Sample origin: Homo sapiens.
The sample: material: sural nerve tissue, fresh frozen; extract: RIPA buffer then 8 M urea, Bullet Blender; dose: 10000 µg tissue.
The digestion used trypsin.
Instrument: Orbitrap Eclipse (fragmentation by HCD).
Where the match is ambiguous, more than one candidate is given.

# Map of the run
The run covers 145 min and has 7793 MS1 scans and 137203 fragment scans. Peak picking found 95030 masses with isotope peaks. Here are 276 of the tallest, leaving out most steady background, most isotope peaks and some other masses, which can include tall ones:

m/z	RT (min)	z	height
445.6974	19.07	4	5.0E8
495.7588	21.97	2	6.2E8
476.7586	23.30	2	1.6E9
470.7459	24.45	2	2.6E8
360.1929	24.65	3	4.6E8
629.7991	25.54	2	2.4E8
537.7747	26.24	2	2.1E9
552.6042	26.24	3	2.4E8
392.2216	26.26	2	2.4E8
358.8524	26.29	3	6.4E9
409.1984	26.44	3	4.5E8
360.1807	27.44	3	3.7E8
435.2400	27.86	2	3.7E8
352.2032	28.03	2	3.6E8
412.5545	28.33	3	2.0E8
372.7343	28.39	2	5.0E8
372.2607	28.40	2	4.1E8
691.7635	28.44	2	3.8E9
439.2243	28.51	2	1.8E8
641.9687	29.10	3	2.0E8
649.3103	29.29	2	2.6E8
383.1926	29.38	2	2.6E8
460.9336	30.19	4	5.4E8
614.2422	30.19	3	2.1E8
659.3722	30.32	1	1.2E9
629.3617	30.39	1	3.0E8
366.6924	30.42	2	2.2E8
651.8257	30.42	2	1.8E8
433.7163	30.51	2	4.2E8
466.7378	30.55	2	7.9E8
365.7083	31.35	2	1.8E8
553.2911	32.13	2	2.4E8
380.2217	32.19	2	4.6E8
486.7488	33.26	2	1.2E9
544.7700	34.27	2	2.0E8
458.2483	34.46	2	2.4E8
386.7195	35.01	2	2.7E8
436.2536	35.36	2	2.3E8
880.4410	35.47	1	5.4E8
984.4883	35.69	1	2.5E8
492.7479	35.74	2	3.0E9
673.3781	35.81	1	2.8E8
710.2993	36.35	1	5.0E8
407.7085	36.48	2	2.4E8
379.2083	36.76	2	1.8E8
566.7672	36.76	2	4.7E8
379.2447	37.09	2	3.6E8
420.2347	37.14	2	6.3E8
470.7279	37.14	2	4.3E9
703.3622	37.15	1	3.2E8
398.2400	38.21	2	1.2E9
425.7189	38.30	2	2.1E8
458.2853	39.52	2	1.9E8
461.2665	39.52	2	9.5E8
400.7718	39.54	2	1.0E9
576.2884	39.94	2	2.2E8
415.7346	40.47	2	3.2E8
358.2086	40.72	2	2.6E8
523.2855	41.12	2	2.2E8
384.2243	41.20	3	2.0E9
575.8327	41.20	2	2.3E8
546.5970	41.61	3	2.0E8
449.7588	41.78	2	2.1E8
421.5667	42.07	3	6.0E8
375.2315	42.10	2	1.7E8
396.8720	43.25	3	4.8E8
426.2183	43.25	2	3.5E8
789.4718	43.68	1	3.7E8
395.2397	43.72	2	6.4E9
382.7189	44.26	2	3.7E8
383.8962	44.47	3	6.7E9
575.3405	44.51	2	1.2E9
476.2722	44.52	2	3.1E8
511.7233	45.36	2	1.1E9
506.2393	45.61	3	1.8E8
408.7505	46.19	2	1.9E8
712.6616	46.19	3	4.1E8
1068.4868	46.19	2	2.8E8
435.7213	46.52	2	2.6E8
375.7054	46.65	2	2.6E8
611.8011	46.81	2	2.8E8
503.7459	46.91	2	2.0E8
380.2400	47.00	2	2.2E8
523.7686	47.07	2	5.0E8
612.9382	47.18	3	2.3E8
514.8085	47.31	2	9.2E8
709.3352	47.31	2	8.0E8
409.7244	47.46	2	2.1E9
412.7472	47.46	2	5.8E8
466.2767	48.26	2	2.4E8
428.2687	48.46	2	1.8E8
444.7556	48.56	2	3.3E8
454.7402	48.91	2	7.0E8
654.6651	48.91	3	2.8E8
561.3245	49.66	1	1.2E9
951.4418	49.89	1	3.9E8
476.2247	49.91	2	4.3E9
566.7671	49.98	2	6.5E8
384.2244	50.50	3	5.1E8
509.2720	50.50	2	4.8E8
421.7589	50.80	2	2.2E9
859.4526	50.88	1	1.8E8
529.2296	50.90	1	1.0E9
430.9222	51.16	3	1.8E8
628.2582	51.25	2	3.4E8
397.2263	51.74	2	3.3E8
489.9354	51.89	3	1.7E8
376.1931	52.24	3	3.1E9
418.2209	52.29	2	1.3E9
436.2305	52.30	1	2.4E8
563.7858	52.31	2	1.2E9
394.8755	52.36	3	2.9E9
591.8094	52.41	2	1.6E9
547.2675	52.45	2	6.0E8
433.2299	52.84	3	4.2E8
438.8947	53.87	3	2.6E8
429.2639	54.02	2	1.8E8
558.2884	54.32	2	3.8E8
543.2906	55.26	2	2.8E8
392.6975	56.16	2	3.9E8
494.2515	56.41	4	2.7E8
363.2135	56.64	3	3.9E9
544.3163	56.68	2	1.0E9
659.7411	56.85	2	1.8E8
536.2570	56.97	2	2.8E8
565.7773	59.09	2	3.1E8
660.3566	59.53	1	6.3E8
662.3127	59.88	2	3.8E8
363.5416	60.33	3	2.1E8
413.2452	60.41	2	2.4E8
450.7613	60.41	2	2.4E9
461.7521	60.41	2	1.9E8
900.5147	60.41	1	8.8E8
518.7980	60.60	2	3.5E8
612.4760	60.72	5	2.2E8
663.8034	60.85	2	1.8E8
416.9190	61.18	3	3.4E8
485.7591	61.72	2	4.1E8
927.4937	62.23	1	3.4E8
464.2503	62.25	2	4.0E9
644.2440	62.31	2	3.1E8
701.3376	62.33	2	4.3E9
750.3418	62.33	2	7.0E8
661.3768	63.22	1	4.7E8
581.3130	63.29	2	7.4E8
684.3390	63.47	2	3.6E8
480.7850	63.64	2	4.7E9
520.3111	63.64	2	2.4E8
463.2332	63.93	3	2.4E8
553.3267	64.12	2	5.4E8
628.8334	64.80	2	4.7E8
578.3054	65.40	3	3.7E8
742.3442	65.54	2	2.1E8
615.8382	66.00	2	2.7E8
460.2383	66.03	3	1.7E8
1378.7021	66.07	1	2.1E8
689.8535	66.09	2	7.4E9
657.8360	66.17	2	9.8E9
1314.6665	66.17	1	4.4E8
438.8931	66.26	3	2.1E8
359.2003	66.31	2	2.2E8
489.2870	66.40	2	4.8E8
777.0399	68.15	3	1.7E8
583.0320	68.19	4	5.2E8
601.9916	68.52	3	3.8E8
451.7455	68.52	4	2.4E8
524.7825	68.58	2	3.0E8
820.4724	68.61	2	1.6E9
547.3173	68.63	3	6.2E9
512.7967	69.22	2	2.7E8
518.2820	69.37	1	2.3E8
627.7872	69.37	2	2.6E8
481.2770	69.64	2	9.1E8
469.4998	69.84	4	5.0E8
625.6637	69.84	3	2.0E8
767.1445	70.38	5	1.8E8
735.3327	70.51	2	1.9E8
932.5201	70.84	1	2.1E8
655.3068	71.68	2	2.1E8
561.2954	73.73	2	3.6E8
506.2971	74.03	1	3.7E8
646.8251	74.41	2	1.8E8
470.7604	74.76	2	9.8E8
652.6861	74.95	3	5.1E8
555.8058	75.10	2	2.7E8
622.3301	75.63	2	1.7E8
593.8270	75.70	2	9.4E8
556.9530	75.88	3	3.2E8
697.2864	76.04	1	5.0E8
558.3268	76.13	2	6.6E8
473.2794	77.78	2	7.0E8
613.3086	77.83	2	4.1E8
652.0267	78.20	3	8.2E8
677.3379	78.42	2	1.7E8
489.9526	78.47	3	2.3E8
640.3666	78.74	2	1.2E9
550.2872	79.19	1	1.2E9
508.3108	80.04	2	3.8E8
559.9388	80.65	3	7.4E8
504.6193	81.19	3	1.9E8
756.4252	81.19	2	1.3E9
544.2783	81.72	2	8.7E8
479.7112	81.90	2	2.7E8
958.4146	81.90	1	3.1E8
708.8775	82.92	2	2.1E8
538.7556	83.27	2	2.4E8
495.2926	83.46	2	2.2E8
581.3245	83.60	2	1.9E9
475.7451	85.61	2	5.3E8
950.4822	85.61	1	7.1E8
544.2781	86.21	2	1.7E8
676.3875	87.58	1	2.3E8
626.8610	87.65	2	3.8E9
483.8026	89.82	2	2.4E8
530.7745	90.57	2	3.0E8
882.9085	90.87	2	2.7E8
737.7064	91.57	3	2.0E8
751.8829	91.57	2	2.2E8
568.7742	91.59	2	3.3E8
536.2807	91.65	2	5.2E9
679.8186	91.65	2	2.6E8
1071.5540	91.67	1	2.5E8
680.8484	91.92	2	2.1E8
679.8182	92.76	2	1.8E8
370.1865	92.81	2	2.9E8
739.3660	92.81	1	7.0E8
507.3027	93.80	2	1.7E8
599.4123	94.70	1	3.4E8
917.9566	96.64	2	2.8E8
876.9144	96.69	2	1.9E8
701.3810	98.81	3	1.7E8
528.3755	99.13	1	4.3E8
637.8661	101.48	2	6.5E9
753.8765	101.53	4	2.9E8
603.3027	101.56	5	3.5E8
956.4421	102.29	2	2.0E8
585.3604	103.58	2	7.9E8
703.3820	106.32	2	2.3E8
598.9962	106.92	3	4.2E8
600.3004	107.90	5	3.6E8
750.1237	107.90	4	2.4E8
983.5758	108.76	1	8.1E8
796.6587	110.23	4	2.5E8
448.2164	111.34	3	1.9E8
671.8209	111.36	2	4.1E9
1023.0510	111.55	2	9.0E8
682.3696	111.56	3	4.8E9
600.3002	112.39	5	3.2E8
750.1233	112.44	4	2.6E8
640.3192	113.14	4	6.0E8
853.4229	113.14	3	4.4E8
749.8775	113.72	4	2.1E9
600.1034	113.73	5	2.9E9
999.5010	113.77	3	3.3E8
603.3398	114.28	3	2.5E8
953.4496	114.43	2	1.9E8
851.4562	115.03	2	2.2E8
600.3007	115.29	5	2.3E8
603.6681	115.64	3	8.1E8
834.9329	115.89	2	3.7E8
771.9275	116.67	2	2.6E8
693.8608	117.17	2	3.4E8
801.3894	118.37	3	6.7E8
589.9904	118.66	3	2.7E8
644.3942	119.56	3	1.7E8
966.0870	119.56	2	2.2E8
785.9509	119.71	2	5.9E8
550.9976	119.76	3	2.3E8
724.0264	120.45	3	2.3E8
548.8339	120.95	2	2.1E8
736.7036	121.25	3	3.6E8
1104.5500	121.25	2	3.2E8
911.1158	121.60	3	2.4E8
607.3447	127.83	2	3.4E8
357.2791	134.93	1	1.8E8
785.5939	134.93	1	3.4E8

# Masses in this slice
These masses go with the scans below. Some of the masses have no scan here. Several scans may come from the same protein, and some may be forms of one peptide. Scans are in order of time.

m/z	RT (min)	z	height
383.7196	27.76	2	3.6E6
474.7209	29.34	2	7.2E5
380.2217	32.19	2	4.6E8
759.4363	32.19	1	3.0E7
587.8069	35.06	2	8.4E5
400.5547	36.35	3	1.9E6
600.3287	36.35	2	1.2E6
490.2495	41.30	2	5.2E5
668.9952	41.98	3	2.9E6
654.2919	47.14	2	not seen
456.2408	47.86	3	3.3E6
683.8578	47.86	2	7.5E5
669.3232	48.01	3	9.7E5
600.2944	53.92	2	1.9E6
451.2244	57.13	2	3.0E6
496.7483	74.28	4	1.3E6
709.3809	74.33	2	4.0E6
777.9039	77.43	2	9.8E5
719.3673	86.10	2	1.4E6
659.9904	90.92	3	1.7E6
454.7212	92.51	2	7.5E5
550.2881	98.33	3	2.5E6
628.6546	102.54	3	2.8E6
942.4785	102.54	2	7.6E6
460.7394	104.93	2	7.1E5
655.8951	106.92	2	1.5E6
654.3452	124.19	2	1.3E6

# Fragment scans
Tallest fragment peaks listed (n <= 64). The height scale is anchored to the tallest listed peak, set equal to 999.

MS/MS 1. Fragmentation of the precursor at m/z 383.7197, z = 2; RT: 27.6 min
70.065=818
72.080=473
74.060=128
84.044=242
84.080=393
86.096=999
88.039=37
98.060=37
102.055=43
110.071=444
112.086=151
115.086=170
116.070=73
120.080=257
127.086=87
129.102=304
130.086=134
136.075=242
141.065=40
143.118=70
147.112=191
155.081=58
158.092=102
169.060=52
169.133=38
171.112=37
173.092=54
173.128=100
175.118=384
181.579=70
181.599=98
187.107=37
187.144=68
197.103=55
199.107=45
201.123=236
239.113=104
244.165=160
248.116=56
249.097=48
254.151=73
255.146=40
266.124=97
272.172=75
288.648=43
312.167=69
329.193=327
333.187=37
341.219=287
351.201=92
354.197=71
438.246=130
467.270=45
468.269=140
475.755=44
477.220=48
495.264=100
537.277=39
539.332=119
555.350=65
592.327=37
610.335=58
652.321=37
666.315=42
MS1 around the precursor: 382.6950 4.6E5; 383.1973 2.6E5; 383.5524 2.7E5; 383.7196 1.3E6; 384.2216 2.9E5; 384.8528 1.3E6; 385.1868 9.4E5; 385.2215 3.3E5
Sequences that fit:
* RPSPGPR, probability 90%
Source protein: Katanin p60 ATPase-containing subunit A1 (KATNA1, O75449)
Fragment ions: 70.065 P immonium, 112.086 R-NH3 immonium, 158.092 y(1)-NH3, 175.118 y(1), 255.146 y(2)-NH3, 272.172 y(2), 312.167 y(3)-NH3, 329.193 y(3), 438.246 b(4), 467.270 a(5), 495.264 b(5), 592.327 b(6), 610.335 y(6)

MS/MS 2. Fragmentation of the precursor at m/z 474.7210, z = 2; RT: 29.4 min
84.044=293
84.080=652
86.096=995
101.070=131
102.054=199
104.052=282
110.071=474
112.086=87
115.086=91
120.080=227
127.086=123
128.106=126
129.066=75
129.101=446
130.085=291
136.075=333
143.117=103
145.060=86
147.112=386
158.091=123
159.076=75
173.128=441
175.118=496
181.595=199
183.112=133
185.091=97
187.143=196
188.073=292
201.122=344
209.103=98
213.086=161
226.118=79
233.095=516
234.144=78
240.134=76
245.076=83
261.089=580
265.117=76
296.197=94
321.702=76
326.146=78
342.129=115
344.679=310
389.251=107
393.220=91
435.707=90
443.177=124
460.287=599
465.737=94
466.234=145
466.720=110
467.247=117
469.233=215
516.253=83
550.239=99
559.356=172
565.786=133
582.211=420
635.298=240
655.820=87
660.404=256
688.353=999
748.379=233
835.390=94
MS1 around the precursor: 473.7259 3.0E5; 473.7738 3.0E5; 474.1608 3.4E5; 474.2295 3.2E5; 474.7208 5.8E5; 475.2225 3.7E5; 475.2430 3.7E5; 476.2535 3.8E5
Sequences that fit:
* MEPDETVK, probability 70%
Source protein: UV excision repair protein RAD23 homolog A (RAD23A, P54725), if the peptide is right
Fragment ions: 84.044 E-H2O immonium, 84.080 K-NH3 immonium, 102.054 E immonium, 104.052 M immonium, 129.101 y(1)-H2O, 130.085 y(1)-NH3, 147.112 y(1), 233.095 a(2), 261.089 b(2), 342.129 internal EPD, 344.679 y(6)²⁺, 443.177 internal PDET, 688.353 y(6)

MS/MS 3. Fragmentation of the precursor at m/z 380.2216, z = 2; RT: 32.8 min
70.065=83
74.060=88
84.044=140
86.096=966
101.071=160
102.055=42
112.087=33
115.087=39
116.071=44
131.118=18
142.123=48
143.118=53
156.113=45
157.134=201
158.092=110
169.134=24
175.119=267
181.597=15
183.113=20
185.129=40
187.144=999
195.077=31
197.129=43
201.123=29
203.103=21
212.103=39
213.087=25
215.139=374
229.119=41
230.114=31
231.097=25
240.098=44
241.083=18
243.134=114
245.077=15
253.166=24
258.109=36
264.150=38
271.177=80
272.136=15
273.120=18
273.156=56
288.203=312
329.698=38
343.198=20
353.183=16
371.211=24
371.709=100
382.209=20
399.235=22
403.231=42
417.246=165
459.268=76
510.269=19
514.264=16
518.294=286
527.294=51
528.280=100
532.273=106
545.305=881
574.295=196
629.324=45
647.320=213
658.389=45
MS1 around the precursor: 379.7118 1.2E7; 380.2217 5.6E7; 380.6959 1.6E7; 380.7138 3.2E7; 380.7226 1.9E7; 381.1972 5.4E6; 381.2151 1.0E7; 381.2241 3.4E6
Sequences that fit:
* TLAGEIR, probability 95%
Source protein: ERC protein 2 (ERC2, O15083)
Fragment ions: 74.060 a(1), 84.044 E-H2O immonium, 86.096 L/I immonium, 102.055 E immonium, 112.087 R-NH3 immonium, 157.134 internal LA-CO, 158.092 y(1)-NH3, 175.119 y(1), 185.129 internal LA, 187.144 a(2), 197.129 b(2)-H2O, 215.139 b(2), 240.098 internal AGE-H2O, 243.134 internal EI, 258.109 internal AGE, 264.150 y(5)-H2O²⁺, 271.177 y(2)-NH3, 273.156 y(5)²⁺, 288.203 y(2), 329.698 y(6)²⁺, 343.198 b(4), 371.709 precursor-NH3²⁺, 399.235 y(3)-H2O, 417.246 y(3), 527.294 y(5)-H2O, 528.280 y(5)-NH3, 545.305 y(5), 658.389 y(6)

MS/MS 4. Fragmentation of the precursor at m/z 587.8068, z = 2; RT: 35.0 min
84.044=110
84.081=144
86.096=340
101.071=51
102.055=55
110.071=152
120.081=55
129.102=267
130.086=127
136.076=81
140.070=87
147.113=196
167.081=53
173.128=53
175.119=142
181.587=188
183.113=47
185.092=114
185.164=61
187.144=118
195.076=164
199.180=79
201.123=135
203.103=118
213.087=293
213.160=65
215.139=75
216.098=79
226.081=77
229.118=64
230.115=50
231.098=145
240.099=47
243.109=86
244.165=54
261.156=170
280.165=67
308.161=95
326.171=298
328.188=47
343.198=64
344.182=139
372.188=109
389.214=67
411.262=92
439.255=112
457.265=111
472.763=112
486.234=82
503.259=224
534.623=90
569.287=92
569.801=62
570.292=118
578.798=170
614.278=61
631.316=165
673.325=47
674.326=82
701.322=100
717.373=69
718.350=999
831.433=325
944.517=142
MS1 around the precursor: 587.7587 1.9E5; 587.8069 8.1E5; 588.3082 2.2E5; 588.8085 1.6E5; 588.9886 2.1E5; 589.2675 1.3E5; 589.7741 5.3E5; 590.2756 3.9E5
Sequences that fit:
* ETLLSQNQGGK, probability 99%
Source protein: Glutathione S-transferase P (GSTP1, P09211)
Fragment ions: 84.044 E-H2O immonium, 84.081 K-NH3 immonium, 86.096 L/I immonium, 101.071 Q immonium, 102.055 a(1), 129.102 y(1)-H2O, 130.086 y(1)-NH3, 147.113 y(1), 173.128 internal LS-CO, 183.113 internal LS-H2O, 187.144 internal TL-CO, 201.123 internal LS, 203.103 a(2), 213.087 b(2)-H2O, 215.139 internal TL, 216.098 internal SQ, 231.098 b(2), 243.109 internal QN, 261.156 y(3), 326.171 b(3)-H2O, 344.182 b(3), 372.188 y(4)-NH3, 389.214 y(4), 439.255 b(4)-H2O, 457.265 b(4), 472.763 y(9)²⁺, 486.234 y(5)-NH3, 503.259 y(5), 578.798 precursor-H2O²⁺, 631.316 y(6), 701.322 y(7)-NH3, 718.350 y(7), 831.433 y(8), 944.517 y(9)

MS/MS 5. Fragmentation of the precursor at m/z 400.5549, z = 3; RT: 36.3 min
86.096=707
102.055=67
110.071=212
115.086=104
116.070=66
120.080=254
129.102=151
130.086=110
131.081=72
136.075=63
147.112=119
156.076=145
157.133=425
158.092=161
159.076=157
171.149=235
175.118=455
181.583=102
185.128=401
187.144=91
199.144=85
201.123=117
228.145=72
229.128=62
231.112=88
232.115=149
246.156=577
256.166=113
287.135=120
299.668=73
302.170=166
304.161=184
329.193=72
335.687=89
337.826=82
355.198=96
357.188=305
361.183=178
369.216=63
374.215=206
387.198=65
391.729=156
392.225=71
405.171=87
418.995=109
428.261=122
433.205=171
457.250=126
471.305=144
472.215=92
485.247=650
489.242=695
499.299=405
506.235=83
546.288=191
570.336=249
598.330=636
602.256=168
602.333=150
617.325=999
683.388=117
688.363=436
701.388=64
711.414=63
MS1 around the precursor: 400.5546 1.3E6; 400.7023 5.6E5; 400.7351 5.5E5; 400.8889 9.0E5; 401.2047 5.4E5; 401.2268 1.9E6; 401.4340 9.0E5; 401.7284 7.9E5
Sequences that fit:
* RAEQLLQDAR, probability 99%
Source protein: Laminin subunit beta-2 (LAMB2, P55268)
Fragment ions: 86.096 L/I immonium, 102.055 E immonium, 158.092 y(1)-NH3, 175.118 y(1), 228.145 b(2), 229.128 y(2)-NH3, 246.156 y(2), 299.668 b(5)²⁺, 329.193 a(3), 357.188 b(3), 361.183 y(3), 457.250 a(4), 472.215 y(4)-NH3, 485.247 b(4), 489.242 y(4), 570.336 a(5), 598.330 b(5), 711.414 b(6)

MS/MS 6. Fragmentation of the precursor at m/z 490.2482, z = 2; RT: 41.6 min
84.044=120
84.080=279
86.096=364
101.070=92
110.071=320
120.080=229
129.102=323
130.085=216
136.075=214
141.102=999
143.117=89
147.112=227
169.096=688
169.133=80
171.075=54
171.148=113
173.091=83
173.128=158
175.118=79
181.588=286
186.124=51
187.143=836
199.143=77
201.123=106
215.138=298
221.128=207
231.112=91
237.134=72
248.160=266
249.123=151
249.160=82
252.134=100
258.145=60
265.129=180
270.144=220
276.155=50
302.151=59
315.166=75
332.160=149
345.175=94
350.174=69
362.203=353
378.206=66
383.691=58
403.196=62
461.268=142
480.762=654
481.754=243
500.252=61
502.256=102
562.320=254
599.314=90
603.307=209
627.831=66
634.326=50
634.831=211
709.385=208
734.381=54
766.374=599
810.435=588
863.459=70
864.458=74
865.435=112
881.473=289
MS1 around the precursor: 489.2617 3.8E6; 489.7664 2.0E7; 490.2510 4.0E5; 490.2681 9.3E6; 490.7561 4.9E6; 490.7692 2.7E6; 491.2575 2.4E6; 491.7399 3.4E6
Sequences that fit:
* NVGM[Oxidation]TVSQK, probability 99%
Source protein: Rho guanine nucleotide exchange factor 18 (ARHGEF18, Q6ZSZ5)
Fragment ions: 84.044 Q-NH3 immonium, 84.080 K-NH3 immonium, 101.070 Q immonium, 129.102 y(1)-H2O, 130.085 y(1)-NH3, 147.112 y(1), 186.124 a(2), 258.145 y(2)-NH3, 345.175 y(3)-NH3, 362.203 y(3), 383.691 y(7)²⁺, 461.268 y(4), 562.320 y(5), 766.374 y(7), 865.435 y(8)

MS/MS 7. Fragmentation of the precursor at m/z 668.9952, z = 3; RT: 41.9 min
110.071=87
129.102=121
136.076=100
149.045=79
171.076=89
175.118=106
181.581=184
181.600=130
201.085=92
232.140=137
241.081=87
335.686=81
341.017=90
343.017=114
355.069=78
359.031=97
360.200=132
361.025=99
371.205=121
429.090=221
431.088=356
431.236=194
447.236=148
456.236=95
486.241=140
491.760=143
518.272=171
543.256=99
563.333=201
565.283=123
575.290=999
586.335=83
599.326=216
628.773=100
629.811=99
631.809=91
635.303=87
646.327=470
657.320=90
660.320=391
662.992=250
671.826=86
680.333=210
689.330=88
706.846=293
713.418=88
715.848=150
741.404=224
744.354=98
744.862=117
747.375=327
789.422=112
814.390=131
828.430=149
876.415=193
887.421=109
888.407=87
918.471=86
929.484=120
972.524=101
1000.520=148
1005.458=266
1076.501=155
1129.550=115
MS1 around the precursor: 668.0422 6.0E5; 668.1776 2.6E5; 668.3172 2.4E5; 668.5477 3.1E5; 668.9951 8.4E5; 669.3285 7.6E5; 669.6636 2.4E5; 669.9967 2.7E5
Sequences that fit:
* RAGNSLAASTAEETAGSAQGR, probability 99%
Source protein: Laminin subunit beta-2 (LAMB2, P55268)
Fragment ions: 175.118 y(1), 201.085 internal AE, 232.140 y(2), 335.686 b(7)²⁺, 360.200 y(3), 371.205 b(8)²⁺, 431.236 y(4), 456.236 b(10)-H2O²⁺, 486.241 b(5), 491.760 b(11)-H2O²⁺, 518.272 y(5), 565.283 b(12)²⁺, 575.290 y(6), 599.326 b(6), 629.811 b(13)²⁺, 646.327 y(7), 662.992 precursor-H2O³⁺, 680.333 b(14)²⁺, 706.846 b(15)-H2O²⁺, 715.848 b(15)²⁺, 741.404 b(8), 744.354 b(16)²⁺, 744.862 b(16)²⁺ isotope, 747.375 y(8), 814.390 b(18)-H2O²⁺, 828.430 b(9), 876.415 y(9), 887.421 b(19)²⁺, 929.484 b(10), 972.524 a(11), 1000.520 b(11), 1005.458 y(10), 1076.501 y(11), 1129.550 b(12)

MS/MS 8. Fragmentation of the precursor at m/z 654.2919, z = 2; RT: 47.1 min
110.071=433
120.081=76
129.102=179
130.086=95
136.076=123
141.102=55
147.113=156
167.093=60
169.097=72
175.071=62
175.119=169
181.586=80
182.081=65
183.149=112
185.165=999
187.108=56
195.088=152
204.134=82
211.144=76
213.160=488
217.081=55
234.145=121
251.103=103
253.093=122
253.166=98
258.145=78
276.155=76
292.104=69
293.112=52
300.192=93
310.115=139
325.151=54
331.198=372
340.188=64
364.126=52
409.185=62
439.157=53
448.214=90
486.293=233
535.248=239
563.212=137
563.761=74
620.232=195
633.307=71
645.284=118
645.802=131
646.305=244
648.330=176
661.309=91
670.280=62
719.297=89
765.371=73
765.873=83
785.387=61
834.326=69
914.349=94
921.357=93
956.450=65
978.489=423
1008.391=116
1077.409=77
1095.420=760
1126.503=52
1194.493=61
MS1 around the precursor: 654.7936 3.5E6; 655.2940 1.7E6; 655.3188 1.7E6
Sequences that fit:
* IVSSSDVGHDEY, probability 99%
Source protein: Spectrin beta chain, non-erythrocytic 1 (SPTBN1, Q01082)
Fragment ions: 110.071 H immonium, 136.076 Y immonium, 167.093 internal GH-CO, 169.097 internal VS-H2O, 175.071 internal SS, 182.081 y(1), 185.165 a(2), 187.108 internal VS, 195.088 internal GH, 213.160 b(2), 253.093 internal HD, 293.112 y(2)-H2O, 300.192 b(3), 310.115 internal GHD, 409.185 internal DVGH, 439.157 internal GHDE, 563.212 y(4), 620.232 y(5), 645.284 precursor-H2O²⁺, 719.297 y(6), 834.326 y(7), 921.357 y(8), 1008.391 y(9), 1077.409 y(10)-H2O, 1095.420 y(10), 1126.503 b(11), 1194.493 y(11)

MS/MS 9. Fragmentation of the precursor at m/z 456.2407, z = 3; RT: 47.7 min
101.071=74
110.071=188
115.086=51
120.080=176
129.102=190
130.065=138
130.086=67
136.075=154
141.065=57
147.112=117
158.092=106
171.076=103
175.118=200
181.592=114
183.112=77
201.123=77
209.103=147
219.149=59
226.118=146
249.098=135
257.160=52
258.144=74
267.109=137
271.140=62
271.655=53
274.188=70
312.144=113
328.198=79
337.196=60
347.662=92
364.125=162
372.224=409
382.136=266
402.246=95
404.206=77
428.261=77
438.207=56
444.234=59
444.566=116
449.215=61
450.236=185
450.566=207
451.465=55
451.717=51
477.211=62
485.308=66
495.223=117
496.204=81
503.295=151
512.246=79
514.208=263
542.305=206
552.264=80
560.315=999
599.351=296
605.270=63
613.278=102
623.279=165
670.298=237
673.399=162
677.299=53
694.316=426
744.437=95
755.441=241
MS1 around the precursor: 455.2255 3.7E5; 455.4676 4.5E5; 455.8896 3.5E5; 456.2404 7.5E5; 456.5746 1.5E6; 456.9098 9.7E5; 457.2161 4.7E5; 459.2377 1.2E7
Sequences that fit:
* EHDIQALGTQVR, probability 99%
Source protein: Spectrin beta chain, non-erythrocytic 1 (SPTBN1, Q01082)
Fragment ions: 101.071 Q immonium, 110.071 H immonium, 158.092 y(1)-NH3, 175.118 y(1), 249.098 b(2)-H2O, 257.160 y(2)-NH3, 267.109 b(2), 271.655 y(5)-H2O²⁺, 274.188 y(2), 312.144 b(5)²⁺, 328.198 y(6)-H2O²⁺, 347.662 b(6)²⁺, 364.125 b(3)-H2O, 382.136 b(3), 402.246 y(3), 404.206 b(7)²⁺, 450.236 precursor-H2O³⁺, 450.566 precursor-NH3³⁺, 477.211 b(4)-H2O, 495.223 b(4), 503.295 y(4), 542.305 y(5)-H2O, 560.315 y(5), 605.270 b(5)-H2O, 623.279 b(5), 673.399 y(6), 694.316 b(6), 744.437 y(7)

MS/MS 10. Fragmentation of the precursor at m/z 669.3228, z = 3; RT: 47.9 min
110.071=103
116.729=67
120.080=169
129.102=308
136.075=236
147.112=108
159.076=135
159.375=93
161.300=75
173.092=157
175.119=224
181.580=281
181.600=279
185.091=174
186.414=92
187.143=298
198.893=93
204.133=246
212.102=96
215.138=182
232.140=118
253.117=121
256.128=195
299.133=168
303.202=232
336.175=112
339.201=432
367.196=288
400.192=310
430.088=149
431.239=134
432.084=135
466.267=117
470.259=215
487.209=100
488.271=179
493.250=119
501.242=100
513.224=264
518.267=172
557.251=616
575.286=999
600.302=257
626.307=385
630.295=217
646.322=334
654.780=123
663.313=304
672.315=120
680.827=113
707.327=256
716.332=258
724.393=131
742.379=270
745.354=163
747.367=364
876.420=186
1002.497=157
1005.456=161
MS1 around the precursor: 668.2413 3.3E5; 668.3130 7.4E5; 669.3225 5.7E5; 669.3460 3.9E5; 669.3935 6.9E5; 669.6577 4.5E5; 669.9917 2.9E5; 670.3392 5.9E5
Compared with scan 7, the neutral mass is about 0.98 Da heavier. The peaks in common include that scan's y(2), y(4), y(5), y(6), y(7), y(8), y(9) and y(10). Shifted by that mass, divided by the ion's charge: that scan's b(6) to 600.302, b(7)²⁺ to 336.175, b(8) to 742.379, b(13)²⁺ to 630.295, b(14)²⁺ to 680.827.
Sequences that fit:
* RAGN[Deamidated]SLAASTAEETAGSAQGR, probability 95%
Source protein: Laminin subunit beta-2 (LAMB2, P55268)
Fragment ions: 159.076 internal AS, 173.092 internal TA, 175.119 y(1), 232.140 y(2), 336.175 b(7)²⁺, 400.192 b(4), 431.239 y(4), 501.242 y(5)-NH3, 518.267 y(5), 557.251 b(12)-NH3²⁺, 575.286 y(6), 600.302 b(6), 630.295 b(13)²⁺, 646.322 y(7), 663.313 precursor-H2O³⁺, 672.315 b(14)-NH3²⁺, 680.827 b(14)²⁺, 707.327 b(15)-H2O²⁺, 716.332 b(15)²⁺, 742.379 b(8), 747.367 y(8), 876.420 y(9), 1005.456 y(10)

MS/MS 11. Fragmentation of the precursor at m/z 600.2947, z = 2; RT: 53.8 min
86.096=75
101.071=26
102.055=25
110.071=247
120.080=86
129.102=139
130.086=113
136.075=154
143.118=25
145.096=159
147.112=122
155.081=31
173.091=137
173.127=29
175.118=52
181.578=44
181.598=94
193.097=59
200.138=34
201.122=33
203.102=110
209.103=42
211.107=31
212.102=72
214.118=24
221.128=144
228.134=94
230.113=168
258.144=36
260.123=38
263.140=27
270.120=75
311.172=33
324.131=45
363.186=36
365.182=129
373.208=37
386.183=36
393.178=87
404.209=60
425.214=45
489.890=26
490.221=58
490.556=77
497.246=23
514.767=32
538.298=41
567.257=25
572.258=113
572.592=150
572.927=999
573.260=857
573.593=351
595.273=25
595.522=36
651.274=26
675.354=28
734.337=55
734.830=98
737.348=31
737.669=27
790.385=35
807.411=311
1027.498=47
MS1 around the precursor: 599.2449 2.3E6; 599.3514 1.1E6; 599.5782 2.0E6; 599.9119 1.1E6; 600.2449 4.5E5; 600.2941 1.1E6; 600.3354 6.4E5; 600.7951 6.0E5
Sequences that fit:
* TAGYPNVNIHN, probability 99%
Source protein: Spectrin beta chain, non-erythrocytic 1 (SPTBN1, Q01082)
Fragment ions: 86.096 L/I immonium, 110.071 H immonium, 136.075 Y immonium, 145.096 a(2), 155.081 b(2)-H2O, 173.091 b(2), 212.102 b(3)-H2O, 230.113 b(3), 270.120 y(2), 311.172 internal PNV, 365.182 a(4), 393.178 b(4), 404.209 y(7)²⁺, 425.214 internal PNVN, 497.246 y(4), 538.298 internal PNVNI, 675.354 internal PNVNIH, 790.385 y(7)-NH3, 807.411 y(7), 1027.498 y(9)

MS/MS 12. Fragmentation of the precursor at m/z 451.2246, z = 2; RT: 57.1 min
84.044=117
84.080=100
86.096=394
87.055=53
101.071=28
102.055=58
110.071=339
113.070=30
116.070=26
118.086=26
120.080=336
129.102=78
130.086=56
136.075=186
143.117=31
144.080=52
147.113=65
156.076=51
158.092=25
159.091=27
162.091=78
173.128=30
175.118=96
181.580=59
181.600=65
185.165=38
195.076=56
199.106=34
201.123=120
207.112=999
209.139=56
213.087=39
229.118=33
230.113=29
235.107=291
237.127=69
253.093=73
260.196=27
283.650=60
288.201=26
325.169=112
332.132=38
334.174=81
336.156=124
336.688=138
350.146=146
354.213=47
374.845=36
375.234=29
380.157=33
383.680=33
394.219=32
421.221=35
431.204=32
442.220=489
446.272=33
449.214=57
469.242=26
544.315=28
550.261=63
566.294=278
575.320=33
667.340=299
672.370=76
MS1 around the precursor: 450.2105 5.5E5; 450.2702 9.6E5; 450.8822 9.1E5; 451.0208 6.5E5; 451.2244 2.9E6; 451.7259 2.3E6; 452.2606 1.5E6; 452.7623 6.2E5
Sequences that fit:
* SFTPDHVV, probability 95%
Source protein: Caveolae-associated protein 1 (CAVIN1, Q6NZI2)
Fragment ions: 110.071 H immonium, 118.086 y(1), 120.080 F immonium, 199.106 internal TP, 207.112 a(2), 213.087 internal PD, 235.107 b(2), 253.093 internal DH, 283.650 y(5)²⁺, 325.169 y(6)-H2O²⁺, 334.174 y(6)²⁺, 336.156 b(3), 350.146 internal PDH, 354.213 y(3), 383.680 b(7)-H2O²⁺, 442.220 precursor-H2O²⁺, 449.214 internal PDHV, 469.242 y(4), 566.294 y(5), 667.340 y(6)

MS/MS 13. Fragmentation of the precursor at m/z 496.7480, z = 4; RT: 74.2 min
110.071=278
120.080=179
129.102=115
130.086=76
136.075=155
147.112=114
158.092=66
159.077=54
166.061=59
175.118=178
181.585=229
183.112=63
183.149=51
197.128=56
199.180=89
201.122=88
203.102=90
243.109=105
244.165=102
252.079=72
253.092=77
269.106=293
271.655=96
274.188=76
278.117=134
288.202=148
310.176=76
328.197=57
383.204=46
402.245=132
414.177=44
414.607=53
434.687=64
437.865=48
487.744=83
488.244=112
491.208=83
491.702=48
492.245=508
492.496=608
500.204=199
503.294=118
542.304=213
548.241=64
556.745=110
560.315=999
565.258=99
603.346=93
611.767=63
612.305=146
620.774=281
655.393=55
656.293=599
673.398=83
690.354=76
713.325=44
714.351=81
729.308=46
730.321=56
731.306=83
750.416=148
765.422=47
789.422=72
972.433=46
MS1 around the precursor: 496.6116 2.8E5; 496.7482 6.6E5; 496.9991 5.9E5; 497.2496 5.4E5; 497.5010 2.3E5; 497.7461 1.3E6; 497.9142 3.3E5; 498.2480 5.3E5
Against scan 9, this peptide measures about 617.26 Da heavier. The peaks in common include that scan's y(1), y(2), y(3), y(4), y(5) and y(6). Shifted by that mass, divided by the ion's charge: scan 9's b(5)²⁺ to 620.774 (b(10)²⁺ here), b(6)²⁺ to 656.293 (b(11)²⁺ here).
Sequences that fit:
* MHTTFEHDIQALGTQVR, probability 99%
Source protein: Spectrin beta chain, non-erythrocytic 1 (SPTBN1, Q01082)
Fragment ions: 110.071 H immonium, 120.080 F immonium, 158.092 y(1)-NH3, 159.077 internal GT, 175.118 y(1), 203.102 internal TT, 253.092 internal HD, 269.106 b(2), 271.655 y(5)-H2O²⁺, 274.188 y(2), 328.197 y(6)-H2O²⁺, 402.245 y(3), 414.177 internal FEH, 437.865 b(11)³⁺, 492.245 precursor-H2O⁴⁺, 492.496 precursor-NH3⁴⁺, 500.204 b(8)²⁺, 503.294 y(4), 542.304 y(5)-H2O, 556.745 b(9)²⁺, 560.315 y(5), 611.767 b(10)-H2O²⁺, 620.774 b(10)²⁺, 655.393 y(6)-H2O, 656.293 b(11)²⁺, 673.398 y(6), 729.308 b(6)-H2O

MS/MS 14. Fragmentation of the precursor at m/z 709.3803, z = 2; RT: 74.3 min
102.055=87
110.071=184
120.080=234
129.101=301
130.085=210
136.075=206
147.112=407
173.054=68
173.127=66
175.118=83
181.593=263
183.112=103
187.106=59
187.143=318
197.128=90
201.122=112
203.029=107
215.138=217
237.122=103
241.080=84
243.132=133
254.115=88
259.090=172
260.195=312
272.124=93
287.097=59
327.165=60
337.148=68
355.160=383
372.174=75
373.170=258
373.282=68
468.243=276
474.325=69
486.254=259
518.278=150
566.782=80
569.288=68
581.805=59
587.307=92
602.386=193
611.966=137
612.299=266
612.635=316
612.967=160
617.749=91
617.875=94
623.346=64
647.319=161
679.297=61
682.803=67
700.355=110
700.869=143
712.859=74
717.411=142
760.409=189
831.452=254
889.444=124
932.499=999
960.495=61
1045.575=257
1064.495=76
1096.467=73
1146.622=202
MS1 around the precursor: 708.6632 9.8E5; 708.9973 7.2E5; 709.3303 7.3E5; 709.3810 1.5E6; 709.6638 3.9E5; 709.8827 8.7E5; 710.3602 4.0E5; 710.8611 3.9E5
Sequences that fit:
* GDVTITNDGATILK, probability 99%
Source protein: T-complex protein 1 subunit alpha (TCP1, P17987) (or a close relative)
Fragment ions: 129.101 y(1)-H2O, 130.085 y(1)-NH3, 147.112 y(1), 173.054 b(2), 173.127 internal VT-CO, 183.112 internal VT-H2O, 187.143 internal TI-CO, 197.128 internal TI-H2O, 201.122 internal VT, 215.138 internal TI, 254.115 b(3)-H2O, 260.195 y(2), 272.124 b(3), 287.097 internal NDG, 355.160 b(4)-H2O, 373.170 b(4), 373.282 y(3), 468.243 b(5)-H2O, 474.325 y(4), 486.254 b(5), 569.288 b(6)-H2O, 587.307 b(6), 602.386 y(6), 623.346 y(12)²⁺, 700.869 precursor-NH3²⁺, 717.411 y(7), 831.452 y(8), 932.499 y(9), 1045.575 y(10), 1146.622 y(11)

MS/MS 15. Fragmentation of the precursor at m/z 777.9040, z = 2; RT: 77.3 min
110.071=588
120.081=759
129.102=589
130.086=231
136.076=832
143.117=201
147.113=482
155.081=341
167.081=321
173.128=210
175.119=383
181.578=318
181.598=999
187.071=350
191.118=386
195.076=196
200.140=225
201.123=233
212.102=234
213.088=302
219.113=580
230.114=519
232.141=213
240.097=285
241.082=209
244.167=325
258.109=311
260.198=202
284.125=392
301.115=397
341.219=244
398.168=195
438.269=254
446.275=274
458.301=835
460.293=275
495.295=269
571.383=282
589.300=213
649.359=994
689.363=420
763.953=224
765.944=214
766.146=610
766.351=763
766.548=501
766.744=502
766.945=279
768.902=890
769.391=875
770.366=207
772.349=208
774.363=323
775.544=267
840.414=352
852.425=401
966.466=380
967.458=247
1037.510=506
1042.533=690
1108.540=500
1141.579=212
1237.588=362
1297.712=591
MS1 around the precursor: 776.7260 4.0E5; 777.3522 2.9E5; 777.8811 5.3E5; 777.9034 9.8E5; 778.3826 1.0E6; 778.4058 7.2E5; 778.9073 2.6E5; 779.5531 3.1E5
Sequences that fit:
* QEPGENSEILPTLK, probability 90%
Source protein: Glutathione peroxidase 3 (GPX3, P22352)
Fragment ions: 129.102 y(1)-H2O, 130.086 y(1)-NH3, 147.113 y(1), 230.114 a(2), 240.097 b(2)-H2O, 241.082 b(2)-NH3, 258.109 b(2), 260.198 y(2), 284.125 internal EPG, 301.115 internal GEN, 398.168 internal PGEN, 458.301 y(4), 571.383 y(5), 649.359 y(12)²⁺, 768.902 precursor-H2O²⁺, 769.391 precursor-NH3²⁺, 1297.712 y(12)

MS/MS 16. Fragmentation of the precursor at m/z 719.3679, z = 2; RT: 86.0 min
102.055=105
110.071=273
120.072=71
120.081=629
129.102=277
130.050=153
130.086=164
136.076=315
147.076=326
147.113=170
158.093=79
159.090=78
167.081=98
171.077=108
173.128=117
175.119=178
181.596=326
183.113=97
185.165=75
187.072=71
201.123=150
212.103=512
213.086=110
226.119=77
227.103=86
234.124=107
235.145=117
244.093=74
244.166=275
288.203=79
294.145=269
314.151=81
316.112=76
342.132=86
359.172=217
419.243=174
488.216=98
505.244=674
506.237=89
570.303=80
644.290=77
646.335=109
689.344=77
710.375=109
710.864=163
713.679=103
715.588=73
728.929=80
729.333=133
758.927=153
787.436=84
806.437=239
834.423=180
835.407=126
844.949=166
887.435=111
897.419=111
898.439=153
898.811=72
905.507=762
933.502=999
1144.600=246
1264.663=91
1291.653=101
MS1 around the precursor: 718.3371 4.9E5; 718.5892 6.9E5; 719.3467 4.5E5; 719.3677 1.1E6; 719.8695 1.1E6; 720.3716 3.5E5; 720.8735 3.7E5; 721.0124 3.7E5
Sequences that fit:
* YVRPGGGFVPNFQ, probability 75%
Source protein: Glutathione peroxidase 3 (GPX3, P22352), if the peptide is right
Fragment ions: 120.081 F immonium, 130.050 y(1)-NH3, 136.076 Y immonium, 147.076 y(1), 212.103 internal PGG, 235.145 a(2), 294.145 y(2), 359.172 internal PNF, 419.243 b(3), 488.216 y(4)-NH3, 505.244 y(4), 646.335 b(12)²⁺, 710.375 precursor-H2O²⁺, 710.864 precursor-NH3²⁺, 806.437 a(8), 834.423 b(8), 905.507 a(9), 933.502 b(9), 1144.600 b(11), 1291.653 b(12)

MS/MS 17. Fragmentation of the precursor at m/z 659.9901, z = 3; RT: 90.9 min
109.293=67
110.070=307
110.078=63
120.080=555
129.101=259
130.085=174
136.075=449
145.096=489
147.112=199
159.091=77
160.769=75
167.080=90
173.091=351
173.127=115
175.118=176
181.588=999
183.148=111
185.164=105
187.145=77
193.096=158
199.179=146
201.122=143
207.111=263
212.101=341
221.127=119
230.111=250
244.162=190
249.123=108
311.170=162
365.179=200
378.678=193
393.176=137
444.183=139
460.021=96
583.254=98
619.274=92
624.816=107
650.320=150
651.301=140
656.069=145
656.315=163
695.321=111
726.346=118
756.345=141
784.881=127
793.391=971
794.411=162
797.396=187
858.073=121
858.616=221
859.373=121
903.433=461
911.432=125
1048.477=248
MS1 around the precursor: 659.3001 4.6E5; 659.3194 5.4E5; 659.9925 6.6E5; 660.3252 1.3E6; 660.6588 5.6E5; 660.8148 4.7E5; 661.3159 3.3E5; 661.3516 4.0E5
Relative to scan 11, the neutral mass is about 778.37 Da heavier. The peaks in common include that scan's b(2), b(3) and b(4). Moved by the same mass, divided by the ion's charge: scan 11's y(2) to 1048.477 (y(8) here), y(7)²⁺ to 793.391 (y(13)²⁺ here).
Sequences that fit:
* TAGYPNVNIHNFTTSWR, probability 99%
Source protein: Spectrin beta chain, non-erythrocytic 1 (SPTBN1, Q01082)
Fragment ions: 110.070 H immonium, 120.080 F immonium, 136.075 Y immonium, 145.096 a(2), 159.091 W immonium, 173.091 b(2), 175.118 y(1), 212.101 b(3)-H2O, 221.127 internal FT-CO, 230.111 b(3), 249.123 internal FT, 311.170 internal PNV, 365.179 a(4), 393.176 b(4), 650.320 y(5), 784.881 y(13)-NH3²⁺, 793.391 y(13)²⁺, 797.396 y(6), 903.433 y(15)²⁺, 911.432 y(7), 1048.477 y(8)

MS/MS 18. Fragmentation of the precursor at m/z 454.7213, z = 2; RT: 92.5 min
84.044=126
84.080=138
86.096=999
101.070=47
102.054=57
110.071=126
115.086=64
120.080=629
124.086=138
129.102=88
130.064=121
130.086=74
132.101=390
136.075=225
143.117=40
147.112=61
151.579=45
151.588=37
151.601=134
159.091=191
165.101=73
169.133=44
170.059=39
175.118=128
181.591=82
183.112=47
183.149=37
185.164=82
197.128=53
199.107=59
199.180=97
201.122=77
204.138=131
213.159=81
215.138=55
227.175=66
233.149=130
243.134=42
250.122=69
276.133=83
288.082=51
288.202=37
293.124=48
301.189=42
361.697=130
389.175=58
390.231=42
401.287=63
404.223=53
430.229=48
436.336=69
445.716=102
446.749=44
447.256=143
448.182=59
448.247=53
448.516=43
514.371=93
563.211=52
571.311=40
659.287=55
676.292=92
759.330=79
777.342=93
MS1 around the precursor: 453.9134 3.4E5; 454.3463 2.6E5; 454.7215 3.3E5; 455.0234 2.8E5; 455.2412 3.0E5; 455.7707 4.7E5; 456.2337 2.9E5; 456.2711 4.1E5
Sequences that fit:
* FQDGDLTL, probability 95%
Source protein: Glutathione S-transferase P (GSTP1, P09211)
Fragment ions: 84.044 Q-NH3 immonium, 86.096 L/I immonium, 101.070 Q immonium, 120.080 F immonium, 132.101 y(1), 215.138 y(2)-H2O, 233.149 y(2), 276.133 b(2), 288.082 internal DGD, 445.716 precursor-H2O²⁺, 448.182 b(4), 563.211 b(5), 676.292 b(6), 759.330 b(7)-H2O, 777.342 b(7)

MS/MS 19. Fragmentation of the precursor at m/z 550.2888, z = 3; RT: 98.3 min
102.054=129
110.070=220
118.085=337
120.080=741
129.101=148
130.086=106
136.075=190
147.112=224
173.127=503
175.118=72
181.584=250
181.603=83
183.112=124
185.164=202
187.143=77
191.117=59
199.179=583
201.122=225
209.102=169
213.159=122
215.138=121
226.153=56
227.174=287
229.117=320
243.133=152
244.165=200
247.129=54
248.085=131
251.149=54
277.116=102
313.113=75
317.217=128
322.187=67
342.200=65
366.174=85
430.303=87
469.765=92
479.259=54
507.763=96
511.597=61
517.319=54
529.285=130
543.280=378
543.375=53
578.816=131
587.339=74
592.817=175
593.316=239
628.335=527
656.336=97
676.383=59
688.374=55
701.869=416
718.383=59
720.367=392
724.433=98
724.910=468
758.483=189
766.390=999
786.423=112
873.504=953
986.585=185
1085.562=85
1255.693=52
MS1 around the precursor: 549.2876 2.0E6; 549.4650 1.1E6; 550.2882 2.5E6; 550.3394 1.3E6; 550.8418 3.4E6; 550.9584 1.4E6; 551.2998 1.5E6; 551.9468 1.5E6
Sequences that fit:
* LELVHHGPMAVAFEV, probability 99%
Source protein: Dipeptidyl peptidase 1 (CTSC, P53634)
Fragment ions: 102.054 E immonium, 110.070 H immonium, 118.085 y(1), 120.080 F immonium, 215.138 a(2), 229.117 y(2)-H2O, 243.133 b(2), 247.129 y(2), 342.200 internal ELV, 479.259 internal ELVH, 507.763 b(9)²⁺, 543.280 b(10)²⁺, 592.817 b(11)²⁺, 593.316 b(11)²⁺ isotope, 628.335 b(12)²⁺, 701.869 b(13)²⁺, 766.390 y(7), 786.423 b(7), 1085.562 b(10)

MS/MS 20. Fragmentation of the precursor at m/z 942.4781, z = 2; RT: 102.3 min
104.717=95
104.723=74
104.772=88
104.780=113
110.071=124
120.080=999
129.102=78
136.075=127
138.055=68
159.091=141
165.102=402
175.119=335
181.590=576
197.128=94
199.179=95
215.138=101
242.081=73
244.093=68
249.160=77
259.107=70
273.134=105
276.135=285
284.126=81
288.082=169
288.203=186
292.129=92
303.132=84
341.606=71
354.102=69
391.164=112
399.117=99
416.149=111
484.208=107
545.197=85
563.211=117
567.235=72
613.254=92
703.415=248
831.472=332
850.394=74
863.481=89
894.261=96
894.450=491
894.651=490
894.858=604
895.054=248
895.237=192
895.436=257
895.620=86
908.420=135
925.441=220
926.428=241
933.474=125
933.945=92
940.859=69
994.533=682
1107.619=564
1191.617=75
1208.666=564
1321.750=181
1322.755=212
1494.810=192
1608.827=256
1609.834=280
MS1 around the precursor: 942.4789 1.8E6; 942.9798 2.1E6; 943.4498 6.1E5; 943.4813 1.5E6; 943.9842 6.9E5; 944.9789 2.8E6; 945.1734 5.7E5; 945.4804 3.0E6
Against scan 18, this peptide measures about 975.51 Da heavier. Shared peaks include scan 18's b(2) and b(5). Shifted by that mass: that scan's y(1) to 1107.619 (y(9) here), y(2) to 1208.666 (y(10) here).
Sequences that fit:
* FQDGDLTLYQSNTILR, probability 99%
Source protein: Glutathione S-transferase P (GSTP1, P09211)
Fragment ions: 120.080 F immonium, 136.075 Y immonium, 175.119 y(1), 197.128 internal LT-H2O, 215.138 internal LT, 244.093 internal QD, 259.107 b(2)-NH3, 276.135 b(2), 288.082 internal DGD, 288.203 y(2), 292.129 internal YQ, 303.132 internal SNT, 391.164 b(3), 545.197 b(5)-H2O, 563.211 b(5), 703.415 y(6), 831.472 y(7), 933.474 precursor-H2O²⁺, 994.533 y(8), 1107.619 y(9), 1208.666 y(10), 1321.750 y(11), 1322.755 y(11) isotope, 1608.827 y(14), 1609.834 y(14) isotope

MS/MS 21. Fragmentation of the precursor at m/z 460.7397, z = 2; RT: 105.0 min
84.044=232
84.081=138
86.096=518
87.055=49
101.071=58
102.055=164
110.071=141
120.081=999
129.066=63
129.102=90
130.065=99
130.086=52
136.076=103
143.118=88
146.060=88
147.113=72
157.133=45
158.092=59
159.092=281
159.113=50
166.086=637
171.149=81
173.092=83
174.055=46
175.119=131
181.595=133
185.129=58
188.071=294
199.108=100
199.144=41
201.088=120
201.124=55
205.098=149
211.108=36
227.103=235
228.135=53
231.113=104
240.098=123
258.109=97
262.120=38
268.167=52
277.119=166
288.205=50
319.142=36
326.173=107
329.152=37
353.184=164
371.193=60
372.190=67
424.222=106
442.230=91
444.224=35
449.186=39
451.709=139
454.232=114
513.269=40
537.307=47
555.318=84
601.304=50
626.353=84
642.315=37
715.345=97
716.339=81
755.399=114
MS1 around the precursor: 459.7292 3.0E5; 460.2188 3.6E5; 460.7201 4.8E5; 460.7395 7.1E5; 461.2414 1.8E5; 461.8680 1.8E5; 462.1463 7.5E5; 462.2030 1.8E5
Sequences that fit:
* EQLAIAEF, probability 99%
Source protein: T-complex protein 1 subunit alpha (TCP1, P17987)
Fragment ions: 84.044 E-H2O immonium, 86.096 L/I immonium, 101.071 Q immonium, 102.055 a(1), 120.081 F immonium, 157.133 internal LA-CO, 166.086 y(1), 173.092 internal AE-CO, 185.129 internal LA, 201.088 internal AE, 240.098 b(2)-H2O, 258.109 b(2), 277.119 y(2)-H2O, 353.184 b(3)-H2O, 371.193 b(3), 424.222 b(4)-H2O, 442.230 b(4), 537.307 b(5)-H2O, 555.318 b(5), 626.353 b(6), 755.399 b(7)

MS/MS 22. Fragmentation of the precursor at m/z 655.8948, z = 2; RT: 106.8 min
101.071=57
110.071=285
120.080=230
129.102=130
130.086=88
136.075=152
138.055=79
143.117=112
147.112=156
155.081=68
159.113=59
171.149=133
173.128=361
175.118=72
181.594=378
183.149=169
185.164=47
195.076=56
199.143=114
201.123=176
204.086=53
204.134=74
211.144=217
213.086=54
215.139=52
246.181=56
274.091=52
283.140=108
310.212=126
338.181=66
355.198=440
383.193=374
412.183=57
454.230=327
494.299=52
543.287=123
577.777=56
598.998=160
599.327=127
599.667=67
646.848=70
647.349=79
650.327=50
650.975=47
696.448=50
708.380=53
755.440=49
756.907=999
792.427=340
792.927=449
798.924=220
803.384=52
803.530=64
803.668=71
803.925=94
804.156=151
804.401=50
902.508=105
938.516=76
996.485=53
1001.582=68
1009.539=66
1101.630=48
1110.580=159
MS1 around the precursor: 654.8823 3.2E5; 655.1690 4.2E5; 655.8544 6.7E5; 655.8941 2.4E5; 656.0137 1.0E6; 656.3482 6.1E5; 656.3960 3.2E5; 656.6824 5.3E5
Sequences that fit:
* PLVVFVLGGPGAGK, probability 90%
Source protein: UMP-CMP kinase (CMPK1, P30085)
Fragment ions: 120.080 F immonium, 129.102 y(1)-H2O, 130.086 y(1)-NH3, 147.112 y(1), 183.149 a(2), 204.134 y(2), 211.144 b(2), 310.212 b(3), 543.287 y(7), 755.440 y(9), 902.508 y(10), 1001.582 y(11)

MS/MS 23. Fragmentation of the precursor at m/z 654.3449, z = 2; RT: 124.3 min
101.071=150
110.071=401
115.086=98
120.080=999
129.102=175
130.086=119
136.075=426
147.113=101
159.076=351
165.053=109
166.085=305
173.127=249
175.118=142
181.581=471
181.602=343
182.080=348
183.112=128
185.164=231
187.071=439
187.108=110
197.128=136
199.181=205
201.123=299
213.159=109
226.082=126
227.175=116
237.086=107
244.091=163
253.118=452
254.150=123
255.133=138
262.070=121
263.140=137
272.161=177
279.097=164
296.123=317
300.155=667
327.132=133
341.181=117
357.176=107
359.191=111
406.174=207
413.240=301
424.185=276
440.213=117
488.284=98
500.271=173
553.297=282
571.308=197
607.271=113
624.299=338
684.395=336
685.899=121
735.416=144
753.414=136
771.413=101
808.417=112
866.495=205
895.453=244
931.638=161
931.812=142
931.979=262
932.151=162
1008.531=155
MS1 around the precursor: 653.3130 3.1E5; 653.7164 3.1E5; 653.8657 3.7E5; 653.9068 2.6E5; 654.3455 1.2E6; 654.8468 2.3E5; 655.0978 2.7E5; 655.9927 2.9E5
Sequences that fit:
* DALLSALSIQNY, probability 99%
Source protein: Spectrin beta chain, non-erythrocytic 1 (SPTBN1, Q01082)
Fragment ions: 101.071 Q immonium, 136.075 Y immonium, 159.076 a(2), 173.127 internal LS-CO, 182.080 y(1), 183.112 internal LS-H2O, 187.071 b(2), 199.181 internal LL-CO, 201.123 internal LS, 227.175 internal LL, 272.161 a(3), 279.097 y(2)-NH3, 296.123 y(2), 300.155 b(3), 359.191 internal SALS, 406.174 y(3)-H2O, 413.240 b(4), 424.185 y(3), 500.271 b(5), 553.297 b(6)-H2O, 571.308 b(6), 607.271 y(5)-NH3, 624.299 y(5), 684.395 b(7), 753.414 b(8)-H2O, 771.413 b(8), 808.417 y(7), 866.495 b(9)-H2O, 895.453 y(8), 1008.531 y(9)

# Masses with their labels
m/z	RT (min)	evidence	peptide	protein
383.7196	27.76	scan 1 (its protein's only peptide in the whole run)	RPSPGPR	KATNA1 (rests on one peptide)
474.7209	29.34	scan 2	MEPDETVK (uncertain)	RAD23A, if the peptide is right
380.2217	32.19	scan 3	TLAGEIR	ERC2
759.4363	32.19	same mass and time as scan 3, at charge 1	TLAGEIR	ERC2
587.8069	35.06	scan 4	ETLLSQNQGGK	GSTP1
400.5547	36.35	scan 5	RAEQLLQDAR	LAMB2
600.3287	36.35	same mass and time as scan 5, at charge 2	RAEQLLQDAR	LAMB2
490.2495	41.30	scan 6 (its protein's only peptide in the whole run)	NVGM[Oxidation]TVSQK	ARHGEF18 (rests on one peptide)
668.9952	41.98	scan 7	RAGNSLAASTAEETAGSAQGR	LAMB2
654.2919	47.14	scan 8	IVSSSDVGHDEY	SPTBN1
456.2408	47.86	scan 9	EHDIQALGTQVR	SPTBN1
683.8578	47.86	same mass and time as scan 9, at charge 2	EHDIQALGTQVR	SPTBN1
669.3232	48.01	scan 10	RAGN[Deamidated]SLAASTAEETAGSAQGR	LAMB2
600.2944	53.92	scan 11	TAGYPNVNIHN	SPTBN1
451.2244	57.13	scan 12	SFTPDHVV	CAVIN1
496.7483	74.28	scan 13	MHTTFEHDIQALGTQVR	SPTBN1
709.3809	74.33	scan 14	GDVTITNDGATILK	TCP1 (or a close relative)
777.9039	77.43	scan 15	QEPGENSEILPTLK	GPX3
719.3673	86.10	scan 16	YVRPGGGFVPNFQ (uncertain)	GPX3, if the peptide is right
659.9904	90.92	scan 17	TAGYPNVNIHNFTTSWR	SPTBN1
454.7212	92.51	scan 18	FQDGDLTL	GSTP1
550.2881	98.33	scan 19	LELVHHGPMAVAFEV	CTSC
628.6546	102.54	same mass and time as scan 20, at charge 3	FQDGDLTLYQSNTILR	GSTP1
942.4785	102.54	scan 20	FQDGDLTLYQSNTILR	GSTP1
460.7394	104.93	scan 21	EQLAIAEF	TCP1
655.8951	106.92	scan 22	PLVVFVLGGPGAGK	CMPK1
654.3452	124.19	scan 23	DALLSALSIQNY	SPTBN1

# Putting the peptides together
- Scans 4, 18 and 20: 3 peptides of Glutathione S-transferase P (GSTP1, P09211). These scans cover residues 56-71 and 131-141 of its 210 residues.
- Scans 5, 7 and 10: 2 peptides of Laminin subunit beta-2 (LAMB2, P55268). These scans cover residues 1582-1591 and 1674-1694 of its 1798 residues.
- Scans 8, 9, 11, 13, 17 and 23: 6 peptides of Spectrin beta chain, non-erythrocytic 1 (SPTBN1, Q01082). These scans cover residues 187-203, 766-777, 949-960 and 1845-1861 of its 2364 residues.
- Scans 14 and 21: 2 peptides of T-complex protein 1 subunit alpha (TCP1, P17987). These scans cover residues 50-63 and 434-441 of its 556 residues. 1 of the peptides could also come from a close relative.